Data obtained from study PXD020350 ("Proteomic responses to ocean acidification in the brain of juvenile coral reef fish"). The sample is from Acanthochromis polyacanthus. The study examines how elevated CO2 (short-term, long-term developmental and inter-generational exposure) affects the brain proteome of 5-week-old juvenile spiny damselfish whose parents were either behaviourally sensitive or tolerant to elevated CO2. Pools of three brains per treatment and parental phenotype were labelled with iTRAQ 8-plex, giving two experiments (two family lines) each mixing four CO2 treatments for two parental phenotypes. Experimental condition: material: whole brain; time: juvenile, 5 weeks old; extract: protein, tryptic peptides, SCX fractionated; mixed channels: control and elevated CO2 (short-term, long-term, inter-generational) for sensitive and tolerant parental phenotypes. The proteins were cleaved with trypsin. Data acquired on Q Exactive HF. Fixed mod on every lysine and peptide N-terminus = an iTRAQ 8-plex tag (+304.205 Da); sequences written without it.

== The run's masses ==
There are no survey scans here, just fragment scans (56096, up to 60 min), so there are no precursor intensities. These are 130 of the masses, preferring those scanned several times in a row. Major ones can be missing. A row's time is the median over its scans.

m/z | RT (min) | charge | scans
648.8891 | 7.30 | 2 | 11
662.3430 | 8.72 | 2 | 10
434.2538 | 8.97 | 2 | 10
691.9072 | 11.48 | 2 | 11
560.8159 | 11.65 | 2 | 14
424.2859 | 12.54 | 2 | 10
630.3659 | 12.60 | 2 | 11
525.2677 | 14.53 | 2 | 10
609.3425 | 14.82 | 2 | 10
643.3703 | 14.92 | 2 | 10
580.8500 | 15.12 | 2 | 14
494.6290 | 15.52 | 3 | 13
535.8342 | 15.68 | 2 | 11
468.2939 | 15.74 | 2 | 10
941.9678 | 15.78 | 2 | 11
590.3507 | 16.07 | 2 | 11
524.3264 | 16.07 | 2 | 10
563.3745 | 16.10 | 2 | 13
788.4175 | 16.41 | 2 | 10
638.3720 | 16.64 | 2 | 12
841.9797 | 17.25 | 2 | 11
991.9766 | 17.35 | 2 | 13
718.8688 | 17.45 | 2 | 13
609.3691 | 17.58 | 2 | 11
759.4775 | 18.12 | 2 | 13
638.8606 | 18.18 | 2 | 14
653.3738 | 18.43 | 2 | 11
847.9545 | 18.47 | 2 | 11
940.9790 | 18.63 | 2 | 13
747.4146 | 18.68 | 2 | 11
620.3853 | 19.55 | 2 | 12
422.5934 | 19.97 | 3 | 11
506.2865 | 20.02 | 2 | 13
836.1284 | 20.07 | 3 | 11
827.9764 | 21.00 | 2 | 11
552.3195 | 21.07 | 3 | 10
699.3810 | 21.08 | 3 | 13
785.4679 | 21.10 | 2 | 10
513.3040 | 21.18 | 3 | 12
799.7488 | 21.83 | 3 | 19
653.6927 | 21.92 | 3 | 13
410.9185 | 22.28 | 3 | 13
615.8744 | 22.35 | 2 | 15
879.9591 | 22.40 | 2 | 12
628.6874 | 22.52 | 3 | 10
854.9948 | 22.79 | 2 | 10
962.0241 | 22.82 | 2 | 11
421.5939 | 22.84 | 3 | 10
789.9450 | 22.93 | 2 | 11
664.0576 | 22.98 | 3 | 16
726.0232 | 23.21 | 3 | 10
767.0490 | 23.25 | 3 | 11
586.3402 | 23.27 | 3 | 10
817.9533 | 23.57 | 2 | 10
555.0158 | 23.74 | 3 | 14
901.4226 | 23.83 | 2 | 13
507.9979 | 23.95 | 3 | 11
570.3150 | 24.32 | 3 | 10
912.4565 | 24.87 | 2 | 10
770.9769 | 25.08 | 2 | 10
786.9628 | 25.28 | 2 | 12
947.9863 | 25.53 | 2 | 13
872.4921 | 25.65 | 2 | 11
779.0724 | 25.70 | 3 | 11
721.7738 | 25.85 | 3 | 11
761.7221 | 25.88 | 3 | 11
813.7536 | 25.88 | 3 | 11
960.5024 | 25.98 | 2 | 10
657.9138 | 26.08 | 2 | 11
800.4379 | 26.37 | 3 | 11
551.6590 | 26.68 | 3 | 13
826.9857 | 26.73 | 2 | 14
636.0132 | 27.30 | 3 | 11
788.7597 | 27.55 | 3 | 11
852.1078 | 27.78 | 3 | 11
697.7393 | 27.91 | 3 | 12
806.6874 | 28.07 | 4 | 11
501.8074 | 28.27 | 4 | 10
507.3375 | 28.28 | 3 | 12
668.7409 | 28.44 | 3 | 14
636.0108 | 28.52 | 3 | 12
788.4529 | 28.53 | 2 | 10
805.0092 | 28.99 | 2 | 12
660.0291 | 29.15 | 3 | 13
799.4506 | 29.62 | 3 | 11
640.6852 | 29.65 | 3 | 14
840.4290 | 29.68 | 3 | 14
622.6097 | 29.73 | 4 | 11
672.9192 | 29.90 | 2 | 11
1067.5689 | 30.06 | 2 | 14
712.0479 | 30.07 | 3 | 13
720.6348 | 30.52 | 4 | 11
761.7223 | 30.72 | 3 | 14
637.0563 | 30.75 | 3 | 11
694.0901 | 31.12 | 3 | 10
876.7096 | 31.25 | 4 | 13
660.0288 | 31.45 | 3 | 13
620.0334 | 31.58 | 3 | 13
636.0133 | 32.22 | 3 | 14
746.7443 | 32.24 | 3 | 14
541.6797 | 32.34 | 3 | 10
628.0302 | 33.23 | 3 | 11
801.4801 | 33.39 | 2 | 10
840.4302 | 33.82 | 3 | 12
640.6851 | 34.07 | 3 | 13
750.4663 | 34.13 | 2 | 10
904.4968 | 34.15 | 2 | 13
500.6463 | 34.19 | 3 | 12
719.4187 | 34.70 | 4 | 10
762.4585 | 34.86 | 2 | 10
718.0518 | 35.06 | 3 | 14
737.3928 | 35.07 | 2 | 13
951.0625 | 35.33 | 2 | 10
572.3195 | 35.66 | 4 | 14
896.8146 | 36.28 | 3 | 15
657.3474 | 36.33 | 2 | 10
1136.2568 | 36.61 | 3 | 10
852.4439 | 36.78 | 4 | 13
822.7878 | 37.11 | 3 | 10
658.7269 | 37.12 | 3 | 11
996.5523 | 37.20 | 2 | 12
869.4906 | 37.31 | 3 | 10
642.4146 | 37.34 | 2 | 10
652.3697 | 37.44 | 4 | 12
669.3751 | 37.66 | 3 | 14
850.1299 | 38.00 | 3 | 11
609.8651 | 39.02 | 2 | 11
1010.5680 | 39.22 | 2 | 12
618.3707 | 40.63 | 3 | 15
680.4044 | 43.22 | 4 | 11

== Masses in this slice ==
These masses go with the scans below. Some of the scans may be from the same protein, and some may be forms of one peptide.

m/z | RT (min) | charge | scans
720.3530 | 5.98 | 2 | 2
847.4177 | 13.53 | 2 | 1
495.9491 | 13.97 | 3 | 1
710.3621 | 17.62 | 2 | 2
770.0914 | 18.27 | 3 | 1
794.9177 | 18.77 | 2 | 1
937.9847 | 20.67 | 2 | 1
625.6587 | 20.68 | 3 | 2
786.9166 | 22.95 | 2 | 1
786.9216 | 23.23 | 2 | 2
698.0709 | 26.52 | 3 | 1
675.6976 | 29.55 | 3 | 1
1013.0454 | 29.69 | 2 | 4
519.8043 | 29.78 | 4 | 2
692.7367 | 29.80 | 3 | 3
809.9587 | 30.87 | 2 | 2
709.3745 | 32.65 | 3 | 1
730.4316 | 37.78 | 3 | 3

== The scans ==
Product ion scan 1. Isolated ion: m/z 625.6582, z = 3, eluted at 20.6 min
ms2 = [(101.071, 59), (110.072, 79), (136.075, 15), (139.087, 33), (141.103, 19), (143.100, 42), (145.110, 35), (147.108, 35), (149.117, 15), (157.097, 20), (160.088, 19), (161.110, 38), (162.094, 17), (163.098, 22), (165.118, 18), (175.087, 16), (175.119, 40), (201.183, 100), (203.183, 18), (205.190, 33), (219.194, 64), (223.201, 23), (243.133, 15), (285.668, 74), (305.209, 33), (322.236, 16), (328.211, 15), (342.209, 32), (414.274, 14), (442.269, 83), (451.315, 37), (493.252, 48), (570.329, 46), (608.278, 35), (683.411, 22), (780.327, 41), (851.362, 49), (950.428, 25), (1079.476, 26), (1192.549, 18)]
Marked peaks: 175.12 y1 +R, 493.25 y4 +NFG, 608.28 y5 +D, 780.33 y7 +GD, 851.36 y8 +A, 950.43 y9 +V, 1079.48 y10 +E, 1192.55 y11 +I, 442.27 b1 +H, 570.33 b2 +Q, 285.67 b2^2, 683.41 b3 +I, 342.21 b3^2, 414.27 a1, 243.13 IE internal, 101.07 immonium Q, 110.07 immonium H, 305.21 intact tag
Leading candidate: HQIIEVAGDDNFGR
Reliability: 99%
Could also be: none
From: Rho GTPase activating protein 1 (A0A3Q1HYN4)

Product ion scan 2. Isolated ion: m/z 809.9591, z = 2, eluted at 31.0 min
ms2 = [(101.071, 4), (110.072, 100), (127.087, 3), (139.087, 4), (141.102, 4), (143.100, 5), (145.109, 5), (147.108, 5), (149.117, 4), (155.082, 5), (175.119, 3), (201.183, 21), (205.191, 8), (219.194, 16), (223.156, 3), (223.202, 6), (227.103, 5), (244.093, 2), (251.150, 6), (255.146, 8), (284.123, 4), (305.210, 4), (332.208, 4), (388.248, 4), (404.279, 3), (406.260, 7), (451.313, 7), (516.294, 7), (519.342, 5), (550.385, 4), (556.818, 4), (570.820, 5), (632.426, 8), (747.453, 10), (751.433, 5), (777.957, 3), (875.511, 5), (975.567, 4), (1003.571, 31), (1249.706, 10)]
Marked peaks: 406.26 b1 +T, 519.34 b2 +L, 632.43 b3 +L, 747.45 b4 +D, 875.51 b5 +Q, 1003.57 b6 +Q, 570.82 b7^2 +H, 223.16 HL-CO internal, 244.09 DQ internal, 251.15 HL internal, 101.07 immonium Q, 110.07 immonium H, 305.21 intact tag
Leading candidate: TLLDQQHLVFT
Reliability: 99%
Could also be: none
From: Rho GTPase activating protein 1 (A0A3Q1HYN4)

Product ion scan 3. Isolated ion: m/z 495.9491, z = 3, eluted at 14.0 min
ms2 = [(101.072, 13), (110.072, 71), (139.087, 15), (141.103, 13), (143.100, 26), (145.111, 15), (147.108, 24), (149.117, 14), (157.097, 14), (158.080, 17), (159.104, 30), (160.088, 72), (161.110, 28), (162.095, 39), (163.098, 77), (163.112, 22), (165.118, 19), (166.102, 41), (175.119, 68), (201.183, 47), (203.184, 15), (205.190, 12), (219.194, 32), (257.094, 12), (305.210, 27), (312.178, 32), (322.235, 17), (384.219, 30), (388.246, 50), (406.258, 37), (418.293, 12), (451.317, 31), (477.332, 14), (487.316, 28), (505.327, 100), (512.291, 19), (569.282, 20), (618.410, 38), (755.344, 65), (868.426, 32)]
Marked peaks: 175.12 y1 +R, 312.18 y2 +H, 569.28 y4 +QE, 755.34 y6 +GE, 868.43 y7 +I, 406.26 b1 +T, 505.33 b2 +V, 618.41 b3 +I, 487.32 b2-H2O, 477.33 a2, 101.07 immonium Q, 110.07 immonium H, 305.21 intact tag
Leading candidate: TVIIGEQEHR
Reliability: 99%
Could also be: none
From: Protein prune homolog 2 (A0A3Q1EL28)

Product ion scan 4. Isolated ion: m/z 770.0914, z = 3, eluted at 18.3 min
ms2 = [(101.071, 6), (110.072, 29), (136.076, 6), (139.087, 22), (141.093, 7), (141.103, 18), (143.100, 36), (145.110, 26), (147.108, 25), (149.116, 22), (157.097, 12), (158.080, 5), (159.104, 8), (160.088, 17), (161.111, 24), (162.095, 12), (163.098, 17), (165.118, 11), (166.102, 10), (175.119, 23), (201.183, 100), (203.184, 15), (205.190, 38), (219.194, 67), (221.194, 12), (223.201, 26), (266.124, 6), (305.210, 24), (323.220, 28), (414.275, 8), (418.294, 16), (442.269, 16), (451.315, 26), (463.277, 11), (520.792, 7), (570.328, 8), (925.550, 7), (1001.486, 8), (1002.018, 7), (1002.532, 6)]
Marked peaks: 451.32 y1 +K, 520.79 y6^2, 442.27 b1 +H, 570.33 b2 +Q, 925.55 b5 +IIE, 463.28 b5^2, 414.28 a1, 101.07 immonium Q, 110.07 immonium H, 305.21 intact tag
Leading candidate: HQIIEVAGDDNFGRK at M+1
Reliability: 70%
Could also be: none
From: Rho GTPase activating protein 1 (A0A3Q1HYN4), if the peptide is right

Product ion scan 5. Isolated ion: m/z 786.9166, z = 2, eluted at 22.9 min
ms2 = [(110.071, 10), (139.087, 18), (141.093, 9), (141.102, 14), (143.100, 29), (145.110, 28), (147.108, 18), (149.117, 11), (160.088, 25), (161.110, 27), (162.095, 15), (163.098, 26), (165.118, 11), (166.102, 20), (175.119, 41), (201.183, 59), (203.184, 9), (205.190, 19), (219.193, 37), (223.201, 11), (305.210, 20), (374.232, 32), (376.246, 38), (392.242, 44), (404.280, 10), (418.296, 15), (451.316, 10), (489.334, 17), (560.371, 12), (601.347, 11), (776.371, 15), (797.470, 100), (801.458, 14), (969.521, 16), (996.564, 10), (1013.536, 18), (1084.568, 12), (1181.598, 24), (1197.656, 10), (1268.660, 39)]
Marked peaks: 175.12 y1 +R, 601.35 y5, 797.47 y7 +PV, 969.52 y9 +GD, 1181.60 y11 +PD, 392.24 b1 +S, 776.37 b5, 305.21 intact tag
Leading candidate: SPDGDPVPVVMR
Reliability: 90%
Could also be: none
From: Rho GTPase activating protein 1 (A0A3Q1HYN4)
Probable co-eluting peptide: ALAPDLAQSNIR (2+), giving 489.33 b2, 560.37 b3, 801.46 y7, 1013.54 y9, 1084.57 y10, 1197.66 y11

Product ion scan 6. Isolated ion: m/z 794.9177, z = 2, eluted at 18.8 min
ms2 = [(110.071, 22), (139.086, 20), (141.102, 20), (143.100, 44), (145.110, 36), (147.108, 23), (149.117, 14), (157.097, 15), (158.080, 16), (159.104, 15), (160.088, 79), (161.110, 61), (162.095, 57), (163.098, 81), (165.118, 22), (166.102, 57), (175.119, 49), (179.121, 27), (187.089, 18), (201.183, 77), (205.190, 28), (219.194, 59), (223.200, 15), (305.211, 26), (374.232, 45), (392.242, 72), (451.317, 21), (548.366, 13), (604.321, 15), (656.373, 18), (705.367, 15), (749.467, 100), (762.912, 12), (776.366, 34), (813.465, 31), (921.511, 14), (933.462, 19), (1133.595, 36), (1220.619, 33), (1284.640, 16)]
Against scan 5, the neutral mass is about 16.00 Da heavier. The peaks in common include scan 5's b1, b5 and y1. Moved by the same mass: scan 5's y7 to 813.47.
Marked peaks: 175.12 y1 +R, 813.47 y7, 392.24 b1 +S, 604.32 b3 +PD, 776.37 b5 +GD, 749.47 y7-CH4SO, 921.51 y9-CH4SO, 1133.60 y11-CH4SO, 762.91 p-CH4SO^2, 305.21 intact tag
Leading candidate: SPDGDPVPVVM[+15.9949]R
Reliability: 90%
Could also be: none
From: Rho GTPase activating protein 1 (A0A3Q1HYN4)

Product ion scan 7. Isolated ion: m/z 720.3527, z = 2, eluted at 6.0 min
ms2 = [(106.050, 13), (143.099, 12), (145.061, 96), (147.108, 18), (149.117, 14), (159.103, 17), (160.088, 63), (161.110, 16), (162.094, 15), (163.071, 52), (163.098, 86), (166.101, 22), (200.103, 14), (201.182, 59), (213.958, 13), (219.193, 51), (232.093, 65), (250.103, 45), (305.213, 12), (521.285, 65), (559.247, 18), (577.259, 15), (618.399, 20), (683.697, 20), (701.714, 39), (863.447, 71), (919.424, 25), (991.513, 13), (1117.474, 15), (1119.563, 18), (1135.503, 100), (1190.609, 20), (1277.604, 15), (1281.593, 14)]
Marked peaks: 106.05 y1 +S, 163.07 y2 +G, 250.10 y3 +S, 577.26 y7, 919.42 y10 +RAD, 521.29 b2 +TD, 863.45 b5 +RAD, 991.51 b6 +Q, 1119.56 b8 +AG, 1190.61 b9 +A, 145.06 y2-H2O, 232.09 y3-H2O, 559.25 y7-H2O, 200.10 QA internal, 305.21 intact tag
Leading candidate: TDRADQAGASGS
Reliability: 99%
Could also be: none
From: Protein prune homolog 2 (A0A3Q1EL28)

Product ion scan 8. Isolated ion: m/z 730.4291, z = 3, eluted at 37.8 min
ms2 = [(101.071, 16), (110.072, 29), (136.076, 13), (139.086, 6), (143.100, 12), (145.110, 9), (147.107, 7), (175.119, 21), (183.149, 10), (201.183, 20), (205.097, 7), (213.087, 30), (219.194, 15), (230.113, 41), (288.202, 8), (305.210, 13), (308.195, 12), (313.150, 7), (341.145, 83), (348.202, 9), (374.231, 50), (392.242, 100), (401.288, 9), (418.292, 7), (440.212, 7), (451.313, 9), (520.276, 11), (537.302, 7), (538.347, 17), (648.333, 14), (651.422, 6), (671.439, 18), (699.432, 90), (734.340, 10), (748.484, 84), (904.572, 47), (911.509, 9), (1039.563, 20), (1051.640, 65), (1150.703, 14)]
Marked peaks: 175.12 y1 +R, 288.20 y2 +L, 401.29 y3 +L, 538.35 y4 +H, 651.42 y5 +L, 748.48 y6 +P, 904.57 y8 +GV, 1051.64 y9 +F, 1150.70 y10 +V, 392.24 b1 +S, 699.43 b4 +PPL, 911.51 b6 +PD, 1039.56 b7 +Q, 671.44 a4, 205.10 FG internal, 213.09 PD internal, 308.20 PPL internal, 341.15 PDQ internal, 348.20 PLH internal, 440.21 PDQV internal, 520.28 PPLPD internal, 648.33 PPLPDQ internal, 101.07 immonium Q, 110.07 immonium H, 305.21 intact tag
Leading candidate: SPPLPDQVFGVPLHLLR
Reliability: 99%
Could also be: none
From: Rho GTPase activating protein 1 (A0A3Q1HYN4)

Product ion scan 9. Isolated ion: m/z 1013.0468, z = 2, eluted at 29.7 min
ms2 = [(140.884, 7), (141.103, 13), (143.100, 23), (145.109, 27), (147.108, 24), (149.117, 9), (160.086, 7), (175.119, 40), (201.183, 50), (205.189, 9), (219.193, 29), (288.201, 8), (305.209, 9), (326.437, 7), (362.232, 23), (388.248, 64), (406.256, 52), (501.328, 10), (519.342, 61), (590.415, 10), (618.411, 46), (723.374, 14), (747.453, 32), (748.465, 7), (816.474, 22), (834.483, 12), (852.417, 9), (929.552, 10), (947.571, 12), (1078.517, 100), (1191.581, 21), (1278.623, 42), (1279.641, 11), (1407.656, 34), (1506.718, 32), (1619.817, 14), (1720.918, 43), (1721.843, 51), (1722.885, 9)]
Marked peaks: 175.12 y1 +R, 288.20 y2 +L, 723.37 y6, 852.42 y7 +E, 1078.52 y9 +PE, 1191.58 y10 +L, 1278.62 y11 +S, 1407.66 y12 +E, 1506.72 y13 +V, 1619.82 y14 +L, 406.26 b1 +T, 519.34 b2 +L, 618.41 b3 +V, 747.45 b4 +E, 834.48 b5 +S, 947.57 b6 +L, 501.33 b2-H2O, 816.47 b5-H2O, 929.55 b6-H2O, 590.42 a3, 305.21 intact tag
Leading candidate: TLVESLPEENYASLR
Reliability: 99%
Could also be: none
From: Rho GTPase activating protein 1 (A0A3Q1HYN4)

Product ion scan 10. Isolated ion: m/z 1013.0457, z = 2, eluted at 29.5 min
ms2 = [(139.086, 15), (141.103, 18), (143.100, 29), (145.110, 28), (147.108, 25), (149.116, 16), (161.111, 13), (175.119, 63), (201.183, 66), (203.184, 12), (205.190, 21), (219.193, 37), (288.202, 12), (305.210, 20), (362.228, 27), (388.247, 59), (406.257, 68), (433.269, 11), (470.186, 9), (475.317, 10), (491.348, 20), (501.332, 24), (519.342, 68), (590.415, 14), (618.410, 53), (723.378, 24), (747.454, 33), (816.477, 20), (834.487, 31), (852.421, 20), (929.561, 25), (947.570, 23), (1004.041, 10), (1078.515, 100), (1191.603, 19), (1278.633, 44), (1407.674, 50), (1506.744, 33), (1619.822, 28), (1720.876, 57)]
Same precursor as scan 9 and at about the same time. The peaks in common include that scan's y6, y7, y9, y10, y11, y12, y13 and y14.
Marked peaks: 175.12 y1 +R, 288.20 y2 +L, 723.38 y6, 852.42 y7 +E, 1078.52 y9 +PE, 1191.60 y10 +L, 1278.63 y11 +S, 1407.67 y12 +E, 1506.74 y13 +V, 1619.82 y14 +L, 406.26 b1 +T, 519.34 b2 +L, 618.41 b3 +V, 747.45 b4 +E, 834.49 b5 +S, 947.57 b6 +L, 501.33 b2-H2O, 816.48 b5-H2O, 929.56 b6-H2O, 491.35 a2, 590.42 a3, 1004.04 p-H2O^2, 470.19 PEEN internal, 305.21 intact tag
Leading candidate: TLVESLPEENYASLR
Reliability: 99%
Could also be: none
From: Rho GTPase activating protein 1 (A0A3Q1HYN4)

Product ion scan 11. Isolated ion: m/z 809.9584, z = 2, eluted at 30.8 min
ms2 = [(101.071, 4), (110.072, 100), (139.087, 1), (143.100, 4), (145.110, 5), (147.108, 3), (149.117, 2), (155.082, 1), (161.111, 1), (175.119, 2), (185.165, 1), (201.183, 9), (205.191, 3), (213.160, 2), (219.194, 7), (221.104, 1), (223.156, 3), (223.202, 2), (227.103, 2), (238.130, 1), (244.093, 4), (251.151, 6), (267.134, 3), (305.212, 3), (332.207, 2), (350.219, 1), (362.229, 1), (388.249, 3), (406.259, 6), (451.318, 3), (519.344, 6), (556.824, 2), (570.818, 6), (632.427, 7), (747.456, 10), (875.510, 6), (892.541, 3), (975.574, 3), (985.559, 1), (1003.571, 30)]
Same precursor as scan 2 and at about the same time. The peaks in common include that scan's b1, b2, b3, b4, b5, b6 and b7^2.
Marked peaks: 267.13 y2 +FT, 406.26 b1 +T, 519.34 b2 +L, 632.43 b3 +L, 747.46 b4 +D, 875.51 b5 +Q, 1003.57 b6 +Q, 570.82 b7^2 +H, 985.56 b6-H2O, 975.57 a6, 185.17 LV-CO internal, 213.16 LV internal, 223.16 HL-CO internal, 244.09 DQ internal, 251.15 HL internal, 350.22 HLV internal, 101.07 immonium Q, 110.07 immonium H, 305.21 intact tag
Leading candidate: TLLDQQHLVFT
Reliability: 99%
Could also be: none
From: Rho GTPase activating protein 1 (A0A3Q1HYN4)

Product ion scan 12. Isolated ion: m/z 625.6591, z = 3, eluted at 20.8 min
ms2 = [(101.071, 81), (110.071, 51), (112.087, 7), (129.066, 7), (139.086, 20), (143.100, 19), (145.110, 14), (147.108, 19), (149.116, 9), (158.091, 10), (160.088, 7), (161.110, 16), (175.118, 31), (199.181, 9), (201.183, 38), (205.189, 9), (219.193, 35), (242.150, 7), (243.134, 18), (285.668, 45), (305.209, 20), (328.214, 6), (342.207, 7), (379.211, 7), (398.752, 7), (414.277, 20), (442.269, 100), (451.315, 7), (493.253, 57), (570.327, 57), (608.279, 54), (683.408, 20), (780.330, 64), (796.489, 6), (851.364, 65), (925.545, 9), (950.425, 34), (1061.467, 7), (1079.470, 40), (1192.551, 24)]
The same precursor as scan 1 and at about the same time. Shared peaks include scan 1's y1, y4, y5, y7, y8, y9, y10 and y11.
Marked peaks: 175.12 y1 +R, 379.21 y3 +FG, 493.25 y4 +N, 608.28 y5 +D, 780.33 y7 +GD, 851.36 y8 +A, 950.43 y9 +V, 1079.47 y10 +E, 1192.55 y11 +I, 442.27 b1 +H, 570.33 b2 +Q, 285.67 b2^2, 683.41 b3 +I, 342.21 b3^2, 796.49 b4 +I, 398.75 b4^2, 925.55 b5 +E, 158.09 y1-NH3, 1061.47 y10-H2O, 414.28 a1, 129.07 AG internal, 242.15 QI internal, 243.13 IE internal, 101.07 immonium Q, 110.07 immonium H, 112.09 immonium R-NH3, 305.21 intact tag
Leading candidate: HQIIEVAGDDNFGR
Reliability: 99%
Could also be: none
From: Rho GTPase activating protein 1 (A0A3Q1HYN4)

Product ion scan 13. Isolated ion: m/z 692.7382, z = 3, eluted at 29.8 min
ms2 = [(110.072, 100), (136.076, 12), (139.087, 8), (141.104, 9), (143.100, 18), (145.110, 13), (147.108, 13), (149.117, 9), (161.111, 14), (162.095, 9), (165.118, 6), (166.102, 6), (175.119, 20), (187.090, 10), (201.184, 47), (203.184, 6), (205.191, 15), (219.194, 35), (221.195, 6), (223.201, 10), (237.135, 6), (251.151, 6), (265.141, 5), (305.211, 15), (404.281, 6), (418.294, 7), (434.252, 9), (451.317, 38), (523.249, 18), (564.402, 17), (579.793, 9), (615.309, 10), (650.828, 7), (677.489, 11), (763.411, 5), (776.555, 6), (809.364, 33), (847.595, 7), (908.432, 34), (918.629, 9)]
Marked peaks: 451.32 y1 +K, 564.40 y2 +L, 677.49 y3 +I, 776.56 y4 +V, 847.60 y5 +A, 918.63 y6 +A, 434.25 b1 +E, 809.36 b4 +MED, 908.43 b5 +V, 523.25 b6^2 +H, 579.79 b7^2 +L, 615.31 b8^2 +A, 650.83 b9^2 +A, 237.14 VH internal, 251.15 HL internal, 110.07 immonium H, 305.21 intact tag
Leading candidate: EMEDVHLAAVILK
Reliability: 99%
Could also be: none
From: Rho GTPase activating protein 1 (A0A3Q1HYN4)

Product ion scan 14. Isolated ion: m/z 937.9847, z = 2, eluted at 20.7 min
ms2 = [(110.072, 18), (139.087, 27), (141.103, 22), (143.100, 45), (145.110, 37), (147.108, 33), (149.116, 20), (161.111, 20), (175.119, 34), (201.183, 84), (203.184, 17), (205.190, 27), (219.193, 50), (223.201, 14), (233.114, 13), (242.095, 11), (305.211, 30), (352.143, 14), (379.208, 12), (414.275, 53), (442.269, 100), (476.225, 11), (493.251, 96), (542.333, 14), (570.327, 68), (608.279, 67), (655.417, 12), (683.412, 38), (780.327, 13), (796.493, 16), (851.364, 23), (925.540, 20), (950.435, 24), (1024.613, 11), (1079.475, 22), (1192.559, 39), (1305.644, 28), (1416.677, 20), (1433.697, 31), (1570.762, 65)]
The same neutral mass as scan 12, at another charge and at about the same time. Recurring here: that scan's y3, y4, y5, y7, y8, y9, y10 and y11.
Marked peaks: 175.12 y1 +R, 379.21 y3 +FG, 493.25 y4 +N, 608.28 y5 +D, 780.33 y7 +GD, 851.36 y8 +A, 950.44 y9 +V, 1079.48 y10 +E, 1192.56 y11 +I, 1305.64 y12 +I, 1433.70 y13 +Q, 442.27 b1 +H, 570.33 b2 +Q, 683.41 b3 +I, 796.49 b4 +I, 925.54 b5 +E, 1024.61 b6 +V, 476.23 y4-NH3, 1416.68 y13-NH3, 414.28 a1, 542.33 a2, 655.42 a3, 110.07 immonium H, 305.21 intact tag
Leading candidate: HQIIEVAGDDNFGR
Reliability: 99%
Could also be: none
From: Rho GTPase activating protein 1 (A0A3Q1HYN4)

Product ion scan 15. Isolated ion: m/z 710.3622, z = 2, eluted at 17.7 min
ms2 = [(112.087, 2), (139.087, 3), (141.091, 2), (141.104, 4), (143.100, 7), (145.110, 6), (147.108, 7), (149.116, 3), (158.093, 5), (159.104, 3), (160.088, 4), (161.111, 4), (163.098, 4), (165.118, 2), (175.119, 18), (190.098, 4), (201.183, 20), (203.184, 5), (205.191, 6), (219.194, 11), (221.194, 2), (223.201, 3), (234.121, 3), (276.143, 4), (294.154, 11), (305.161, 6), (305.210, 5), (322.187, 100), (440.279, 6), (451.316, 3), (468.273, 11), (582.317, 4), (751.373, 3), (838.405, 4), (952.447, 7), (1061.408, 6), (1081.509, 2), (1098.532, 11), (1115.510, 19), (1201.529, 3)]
Marked peaks: 175.12 y1 +R, 322.19 y2 +F, 751.37 y7, 838.41 y8 +S, 952.45 y9 +N, 468.27 b1 +Y, 582.32 b2 +N, 1098.53 b8, 158.09 y1-NH3, 305.16 y2-NH3, 1081.51 b8-NH3, 440.28 a1, 112.09 immonium R-NH3, 305.21 intact tag
Leading candidate: YNSGGTVDFR
Reliability: 99%
Could also be: none
From: Rho GTPase activating protein 1 (A0A3Q1HYN4)

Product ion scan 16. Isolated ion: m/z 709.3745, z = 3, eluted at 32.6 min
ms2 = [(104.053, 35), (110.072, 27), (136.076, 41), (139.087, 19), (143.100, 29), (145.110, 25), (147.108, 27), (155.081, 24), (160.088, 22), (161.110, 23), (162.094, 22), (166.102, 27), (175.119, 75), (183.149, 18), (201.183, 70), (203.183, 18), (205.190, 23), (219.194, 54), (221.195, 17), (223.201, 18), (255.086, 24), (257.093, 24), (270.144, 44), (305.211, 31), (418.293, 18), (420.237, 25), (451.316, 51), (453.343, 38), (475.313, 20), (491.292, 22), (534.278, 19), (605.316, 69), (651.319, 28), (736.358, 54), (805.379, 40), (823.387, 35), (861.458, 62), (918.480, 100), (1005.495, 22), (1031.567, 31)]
Marked peaks: 175.12 y1 +R, 651.32 y5, 861.46 y7 +PI, 918.48 y8 +G, 1031.57 y9 +I, 420.24 b1 +D, 534.28 b2 +N, 605.32 b3 +A, 736.36 b4 +M, 823.39 b5 +S, 805.38 b5-H2O, 1005.50 b7-H2O, 155.08 GP internal, 104.05 immonium M, 305.21 intact tag
Leading candidate: DNAMSLSAIGPINNFTR at M+1
Reliability: 99%
Could also be: none
From: Rho GTPase activating protein 1 (A0A3Q1HYN4)

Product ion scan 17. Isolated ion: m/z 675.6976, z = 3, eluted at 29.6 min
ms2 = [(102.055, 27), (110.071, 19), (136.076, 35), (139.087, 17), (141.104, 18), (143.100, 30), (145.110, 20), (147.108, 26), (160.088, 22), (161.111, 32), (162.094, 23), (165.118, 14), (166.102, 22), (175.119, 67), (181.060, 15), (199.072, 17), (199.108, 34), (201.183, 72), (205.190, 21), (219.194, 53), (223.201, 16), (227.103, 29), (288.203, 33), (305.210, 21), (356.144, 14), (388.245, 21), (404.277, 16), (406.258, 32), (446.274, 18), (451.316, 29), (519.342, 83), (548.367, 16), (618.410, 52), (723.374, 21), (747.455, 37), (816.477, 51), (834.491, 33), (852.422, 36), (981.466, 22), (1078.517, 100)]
The same neutral mass as scan 10, in a different charge state and at about the same time. Shared peaks include scan 10's b3, b4, b5, y1, y2, y6, y7 and y9.
Marked peaks: 175.12 y1 +R, 288.20 y2 +L, 446.27 y4 +AS, 723.37 y6 +NY, 852.42 y7 +E, 981.47 y8 +E, 1078.52 y9 +P, 406.26 b1 +T, 519.34 b2 +L, 618.41 b3 +V, 747.46 b4 +E, 834.49 b5 +S, 816.48 b5-H2O, 199.11 PE-CO internal, 227.10 PE internal, 356.14 PEE internal, 102.06 immonium E, 136.08 immonium Y
Leading candidate: TLVESLPEENYASLR
Reliability: 99%
Could also be: none
From: Rho GTPase activating protein 1 (A0A3Q1HYN4)

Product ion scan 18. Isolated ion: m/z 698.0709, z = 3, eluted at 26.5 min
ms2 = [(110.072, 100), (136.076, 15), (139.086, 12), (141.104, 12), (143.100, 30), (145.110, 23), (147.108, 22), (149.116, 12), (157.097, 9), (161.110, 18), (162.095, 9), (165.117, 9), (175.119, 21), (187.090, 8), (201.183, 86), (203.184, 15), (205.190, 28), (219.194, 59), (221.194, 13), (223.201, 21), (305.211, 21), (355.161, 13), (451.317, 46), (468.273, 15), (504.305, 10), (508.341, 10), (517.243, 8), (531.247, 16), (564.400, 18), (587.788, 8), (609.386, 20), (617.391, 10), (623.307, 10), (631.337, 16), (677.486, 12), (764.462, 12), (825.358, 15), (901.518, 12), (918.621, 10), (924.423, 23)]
Relative to scan 13, this peptide measures about 16.00 Da heavier. The peaks in common include scan 13's y1, y2, y3 and y6. Moved by the same mass, divided by the ion's charge: that scan's b4 to 825.36, b5 to 924.42, b6^2 to 531.25, b7^2 to 587.79, b8^2 to 623.31.
Marked peaks: 451.32 y1 +K, 564.40 y2 +L, 677.49 y3 +I, 918.62 y6 +AAV, 825.36 b4, 924.42 b5 +V, 531.25 b6^2 +H, 587.79 b7^2 +L, 623.31 b8^2 +A, 110.07 immonium H, 305.21 intact tag
Leading candidate: EM[+15.9949]EDVHLAAVILK
Reliability: 99%
Could also be: none
From: Rho GTPase activating protein 1 (A0A3Q1HYN4)

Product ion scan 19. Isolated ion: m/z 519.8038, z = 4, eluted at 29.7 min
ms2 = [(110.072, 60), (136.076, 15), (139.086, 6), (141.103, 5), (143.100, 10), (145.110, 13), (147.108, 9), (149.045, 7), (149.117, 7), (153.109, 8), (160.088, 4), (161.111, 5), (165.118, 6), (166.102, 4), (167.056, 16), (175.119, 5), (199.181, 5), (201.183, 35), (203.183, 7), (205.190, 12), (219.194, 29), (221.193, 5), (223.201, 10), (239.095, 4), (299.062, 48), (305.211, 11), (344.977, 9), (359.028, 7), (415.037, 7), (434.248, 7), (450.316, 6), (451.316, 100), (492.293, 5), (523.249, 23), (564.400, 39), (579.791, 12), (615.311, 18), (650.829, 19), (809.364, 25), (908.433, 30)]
The same neutral mass as scan 13, in a different charge state and at about the same time. The peaks in common include scan 13's b4, b5, b6^2, b7^2, b8^2, b9^2, y1 and y2.
Marked peaks: 451.32 y1 +K, 564.40 y2 +L, 809.36 b4, 908.43 b5 +V, 523.25 b6^2 +H, 579.79 b7^2 +L, 615.31 b8^2 +A, 650.83 b9^2 +A, 110.07 immonium H, 305.21 intact tag
Leading candidate: EMEDVHLAAVILK
Reliability: 99%
Could also be: none
From: Rho GTPase activating protein 1 (A0A3Q1HYN4)

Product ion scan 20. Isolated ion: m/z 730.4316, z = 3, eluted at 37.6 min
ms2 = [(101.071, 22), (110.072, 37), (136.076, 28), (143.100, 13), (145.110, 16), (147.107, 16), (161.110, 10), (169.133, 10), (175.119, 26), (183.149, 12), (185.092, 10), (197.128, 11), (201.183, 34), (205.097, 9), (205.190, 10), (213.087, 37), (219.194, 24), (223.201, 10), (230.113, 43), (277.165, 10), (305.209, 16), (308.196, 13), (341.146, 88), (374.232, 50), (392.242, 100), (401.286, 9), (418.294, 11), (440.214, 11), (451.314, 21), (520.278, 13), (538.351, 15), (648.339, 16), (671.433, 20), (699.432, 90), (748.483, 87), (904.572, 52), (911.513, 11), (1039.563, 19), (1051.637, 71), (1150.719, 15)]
The same precursor as scan 8 and at about the same time. Recurring here: scan 8's b7, y1, y3, y4, y6, y8, y9 and y10.
Marked peaks: 175.12 y1 +R, 401.29 y3 +LL, 538.35 y4 +H, 748.48 y6 +PL, 904.57 y8 +GV, 1051.64 y9 +F, 1150.72 y10 +V, 392.24 b1 +S, 699.43 b4 +PPL, 911.51 b6 +PD, 1039.56 b7 +Q, 169.13 VP-CO internal, 185.09 PD-CO internal, 197.13 VP internal, 205.10 FG internal, 213.09 PD internal, 308.20 PPL internal, 341.15 PDQ internal, 440.21 PDQV internal, 520.28 PPLPD internal, 648.34 PPLPDQ internal, 101.07 immonium Q, 110.07 immonium H
Leading candidate: SPPLPDQVFGVPLHLLR
Reliability: 99%
Could also be: none
From: Rho GTPase activating protein 1 (A0A3Q1HYN4)

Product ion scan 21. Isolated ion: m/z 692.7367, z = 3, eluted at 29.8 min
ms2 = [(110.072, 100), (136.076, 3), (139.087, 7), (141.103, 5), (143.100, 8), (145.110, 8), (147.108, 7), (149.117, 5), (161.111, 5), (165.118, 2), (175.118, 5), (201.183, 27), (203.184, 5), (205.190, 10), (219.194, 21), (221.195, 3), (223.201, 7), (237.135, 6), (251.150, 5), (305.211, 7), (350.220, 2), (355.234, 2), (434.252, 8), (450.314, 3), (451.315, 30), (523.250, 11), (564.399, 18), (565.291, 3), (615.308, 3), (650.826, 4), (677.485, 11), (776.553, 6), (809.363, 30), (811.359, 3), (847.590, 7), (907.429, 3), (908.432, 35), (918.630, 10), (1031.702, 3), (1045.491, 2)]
The same neutral mass as scan 19, at another charge and at about the same time. Shared peaks include scan 19's b4, b5, b6^2, b8^2, b9^2, y1 and y2.
Marked peaks: 451.32 y1 +K, 564.40 y2 +L, 677.49 y3 +I, 776.55 y4 +V, 847.59 y5 +A, 918.63 y6 +A, 1031.70 y7 +L, 434.25 b1 +E, 565.29 b2 +M, 809.36 b4 +ED, 908.43 b5 +V, 1045.49 b6 +H, 523.25 b6^2, 615.31 b8^2 +LA, 650.83 b9^2 +A, 237.14 VH internal, 251.15 HL internal, 350.22 VHL internal, 355.23 LAAV internal, 110.07 immonium H, 305.21 intact tag
Leading candidate: EMEDVHLAAVILK
Reliability: 99%
Could also be: none
From: Rho GTPase activating protein 1 (A0A3Q1HYN4)

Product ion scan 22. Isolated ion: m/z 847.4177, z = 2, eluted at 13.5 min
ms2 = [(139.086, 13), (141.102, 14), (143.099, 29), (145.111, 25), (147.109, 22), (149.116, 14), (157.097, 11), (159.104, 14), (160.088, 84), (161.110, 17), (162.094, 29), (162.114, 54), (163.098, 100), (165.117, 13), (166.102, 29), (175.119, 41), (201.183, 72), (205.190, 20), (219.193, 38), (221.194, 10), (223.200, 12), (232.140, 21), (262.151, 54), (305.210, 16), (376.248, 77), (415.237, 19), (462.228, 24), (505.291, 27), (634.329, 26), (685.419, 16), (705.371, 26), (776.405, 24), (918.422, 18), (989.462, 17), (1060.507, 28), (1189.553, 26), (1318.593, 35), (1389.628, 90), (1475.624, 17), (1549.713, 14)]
Marked peaks: 175.12 y1 +R, 262.15 y2 +S, 462.23 y4 +AE, 918.42 y8, 989.46 y9 +A, 1060.51 y10 +A, 1189.55 y11 +E, 1318.59 y12 +E, 376.25 b1 +A, 505.29 b2 +E, 634.33 b3 +E, 705.37 b4 +A, 776.41 b5 +A, 305.21 intact tag
Leading candidate: AEEAAAQQEAESR
Reliability: 99%
Could also be: none
From: Ubiquitin-associated protein 1 (A0A3Q1G218)

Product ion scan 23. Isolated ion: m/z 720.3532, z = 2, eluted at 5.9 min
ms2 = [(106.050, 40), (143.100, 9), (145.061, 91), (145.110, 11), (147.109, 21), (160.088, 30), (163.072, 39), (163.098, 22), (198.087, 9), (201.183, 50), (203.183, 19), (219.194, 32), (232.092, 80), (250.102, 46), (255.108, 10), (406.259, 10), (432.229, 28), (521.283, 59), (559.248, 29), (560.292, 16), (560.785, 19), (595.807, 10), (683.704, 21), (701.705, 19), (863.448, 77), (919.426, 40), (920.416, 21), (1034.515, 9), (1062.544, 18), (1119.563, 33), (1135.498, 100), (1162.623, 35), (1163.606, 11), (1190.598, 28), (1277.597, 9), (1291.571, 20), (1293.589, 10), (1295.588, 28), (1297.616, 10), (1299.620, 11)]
The same precursor as scan 7 and at about the same time. Shared peaks include that scan's b2, b5, b8, b9, y1, y2, y3 and y10.
Marked peaks: 106.05 y1 +S, 163.07 y2 +G, 250.10 y3 +S, 919.43 y10, 406.26 b1 +T, 521.28 b2 +D, 863.45 b5 +RAD, 1062.54 b7 +QA, 1119.56 b8 +G, 560.29 b8^2, 1190.60 b9 +A, 595.81 b9^2, 145.06 y2-H2O, 232.09 y3-H2O, 559.25 y7-H2O
Leading candidate: TDRADQAGASGS
Reliability: 99%
Could also be: none
From: Protein prune homolog 2 (A0A3Q1EL28)

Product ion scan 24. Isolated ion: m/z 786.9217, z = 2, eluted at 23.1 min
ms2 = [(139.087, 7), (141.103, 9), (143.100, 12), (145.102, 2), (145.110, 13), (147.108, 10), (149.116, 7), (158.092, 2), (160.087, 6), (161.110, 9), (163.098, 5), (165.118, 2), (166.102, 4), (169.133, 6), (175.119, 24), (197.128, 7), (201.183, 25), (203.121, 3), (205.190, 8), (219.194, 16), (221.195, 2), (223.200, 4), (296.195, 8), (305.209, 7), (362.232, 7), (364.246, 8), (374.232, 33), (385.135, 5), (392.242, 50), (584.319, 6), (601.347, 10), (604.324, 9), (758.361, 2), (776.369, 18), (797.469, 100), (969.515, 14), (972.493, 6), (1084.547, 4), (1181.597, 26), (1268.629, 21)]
Same precursor as scan 5 and at about the same time. Recurring here: that scan's b1, b5, y1, y5, y7, y9 and y11.
Marked peaks: 175.12 y1 +R, 601.35 y5, 797.47 y7 +PV, 969.52 y9 +GD, 1084.55 y10 +D, 1181.60 y11 +P, 392.24 b1 +S, 604.32 b3 +PD, 776.37 b5 +GD, 972.49 b7 +PV, 158.09 y1-NH3, 584.32 y5-NH3, 758.36 b5-H2O, 364.25 a1, 169.13 PV-CO internal, 197.13 PV internal, 296.20 VPV internal, 385.14 PDGD internal
Leading candidate: SPDGDPVPVVMR
Reliability: 99%
Could also be: none
From: Rho GTPase activating protein 1 (A0A3Q1HYN4)

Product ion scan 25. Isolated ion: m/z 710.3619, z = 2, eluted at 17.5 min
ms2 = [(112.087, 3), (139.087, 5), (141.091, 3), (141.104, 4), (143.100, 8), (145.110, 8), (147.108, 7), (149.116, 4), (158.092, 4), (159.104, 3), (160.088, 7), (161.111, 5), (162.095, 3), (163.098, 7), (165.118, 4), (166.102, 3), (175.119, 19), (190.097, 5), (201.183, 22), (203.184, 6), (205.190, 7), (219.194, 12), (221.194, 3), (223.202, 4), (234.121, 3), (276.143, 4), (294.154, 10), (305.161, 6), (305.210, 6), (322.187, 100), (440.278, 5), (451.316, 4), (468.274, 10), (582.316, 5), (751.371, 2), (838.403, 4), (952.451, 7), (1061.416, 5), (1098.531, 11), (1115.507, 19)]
The same precursor as scan 15 and at about the same time. Recurring here: scan 15's b1, b2, b8, y1, y2, y7, y8 and y9.
Marked peaks: 175.12 y1 +R, 322.19 y2 +F, 751.37 y7, 838.40 y8 +S, 952.45 y9 +N, 468.27 b1 +Y, 582.32 b2 +N, 1098.53 b8, 158.09 y1-NH3, 305.16 y2-NH3, 440.28 a1, 112.09 immonium R-NH3, 305.21 intact tag
Leading candidate: YNSGGTVDFR
Reliability: 99%
Could also be: none
From: Rho GTPase activating protein 1 (A0A3Q1HYN4)

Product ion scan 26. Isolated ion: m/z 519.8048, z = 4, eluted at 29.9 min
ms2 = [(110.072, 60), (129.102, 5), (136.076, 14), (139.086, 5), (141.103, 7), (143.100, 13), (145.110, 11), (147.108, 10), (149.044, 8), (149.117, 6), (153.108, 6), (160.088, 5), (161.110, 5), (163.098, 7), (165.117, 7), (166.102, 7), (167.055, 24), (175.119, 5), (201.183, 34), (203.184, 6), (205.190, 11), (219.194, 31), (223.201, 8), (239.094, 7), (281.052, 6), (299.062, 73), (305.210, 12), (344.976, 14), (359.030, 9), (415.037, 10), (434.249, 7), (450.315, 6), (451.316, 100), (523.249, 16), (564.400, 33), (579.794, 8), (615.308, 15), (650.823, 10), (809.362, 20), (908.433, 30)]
The same neutral mass as scan 21, in a different charge state and at about the same time. Shared peaks include that scan's b1, b4, b5, b6^2, b8^2, b9^2, y1 and y2.
Marked peaks: 451.32 y1 +K, 564.40 y2 +L, 434.25 b1 +E, 809.36 b4 +MED, 908.43 b5 +V, 523.25 b6^2 +H, 579.79 b7^2 +L, 615.31 b8^2 +A, 650.82 b9^2 +A, 110.07 immonium H, 305.21 intact tag
Leading candidate: EMEDVHLAAVILK
Reliability: 99%
Could also be: none
From: Rho GTPase activating protein 1 (A0A3Q1HYN4)

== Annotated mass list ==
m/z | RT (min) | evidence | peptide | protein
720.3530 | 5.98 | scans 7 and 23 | TDRADQAGASGS | Protein prune homolog 2 (A0A3Q1EL28)
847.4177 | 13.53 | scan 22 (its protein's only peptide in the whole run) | AEEAAAQQEAESR | Ubiquitin-associated protein 1 (A0A3Q1G218) (rests on one peptide)
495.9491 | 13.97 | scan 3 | TVIIGEQEHR | Protein prune homolog 2 (A0A3Q1EL28)
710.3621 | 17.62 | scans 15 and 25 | YNSGGTVDFR | Rho GTPase activating protein 1 (A0A3Q1HYN4)
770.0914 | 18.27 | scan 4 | HQIIEVAGDDNFGRK at M+1 (uncertain) | Rho GTPase activating protein 1 (A0A3Q1HYN4), if the peptide is right
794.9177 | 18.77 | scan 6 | SPDGDPVPVVM[+15.9949]R | Rho GTPase activating protein 1 (A0A3Q1HYN4)
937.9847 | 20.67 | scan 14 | HQIIEVAGDDNFGR | Rho GTPase activating protein 1 (A0A3Q1HYN4)
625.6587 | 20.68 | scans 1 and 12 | HQIIEVAGDDNFGR | Rho GTPase activating protein 1 (A0A3Q1HYN4)
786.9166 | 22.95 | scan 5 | SPDGDPVPVVMR | Rho GTPase activating protein 1 (A0A3Q1HYN4)
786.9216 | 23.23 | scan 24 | SPDGDPVPVVMR | Rho GTPase activating protein 1 (A0A3Q1HYN4)
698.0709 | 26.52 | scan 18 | EM[+15.9949]EDVHLAAVILK | Rho GTPase activating protein 1 (A0A3Q1HYN4)
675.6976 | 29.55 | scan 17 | TLVESLPEENYASLR | Rho GTPase activating protein 1 (A0A3Q1HYN4)
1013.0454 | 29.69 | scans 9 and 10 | TLVESLPEENYASLR | Rho GTPase activating protein 1 (A0A3Q1HYN4)
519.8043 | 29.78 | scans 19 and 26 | EMEDVHLAAVILK | Rho GTPase activating protein 1 (A0A3Q1HYN4)
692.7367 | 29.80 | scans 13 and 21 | EMEDVHLAAVILK | Rho GTPase activating protein 1 (A0A3Q1HYN4)
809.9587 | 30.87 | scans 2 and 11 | TLLDQQHLVFT | Rho GTPase activating protein 1 (A0A3Q1HYN4)
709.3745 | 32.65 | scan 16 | DNAMSLSAIGPINNFTR at M+1 | Rho GTPase activating protein 1 (A0A3Q1HYN4)
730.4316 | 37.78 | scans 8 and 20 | SPPLPDQVFGVPLHLLR | Rho GTPase activating protein 1 (A0A3Q1HYN4)

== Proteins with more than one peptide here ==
- Scans 1, 2, 5, 6, 8, 9, 10, 11, 12, 13, 14, 15, 16, 17, 18, 19, 20, 21, 24, 25 and 26: 8 peptides of Rho GTPase activating protein 1 (A0A3Q1HYN4). These scans cover residues 134-147, 298-314, 317-328, 361-383, 419-433 and 469-496 of its 496 residues. Scan 4 may belong here too.
- Scans 3, 7 and 23: 2 peptides of Protein prune homolog 2 (A0A3Q1EL28). These scans cover residues 119-128 and 314-325 of its 325 residues.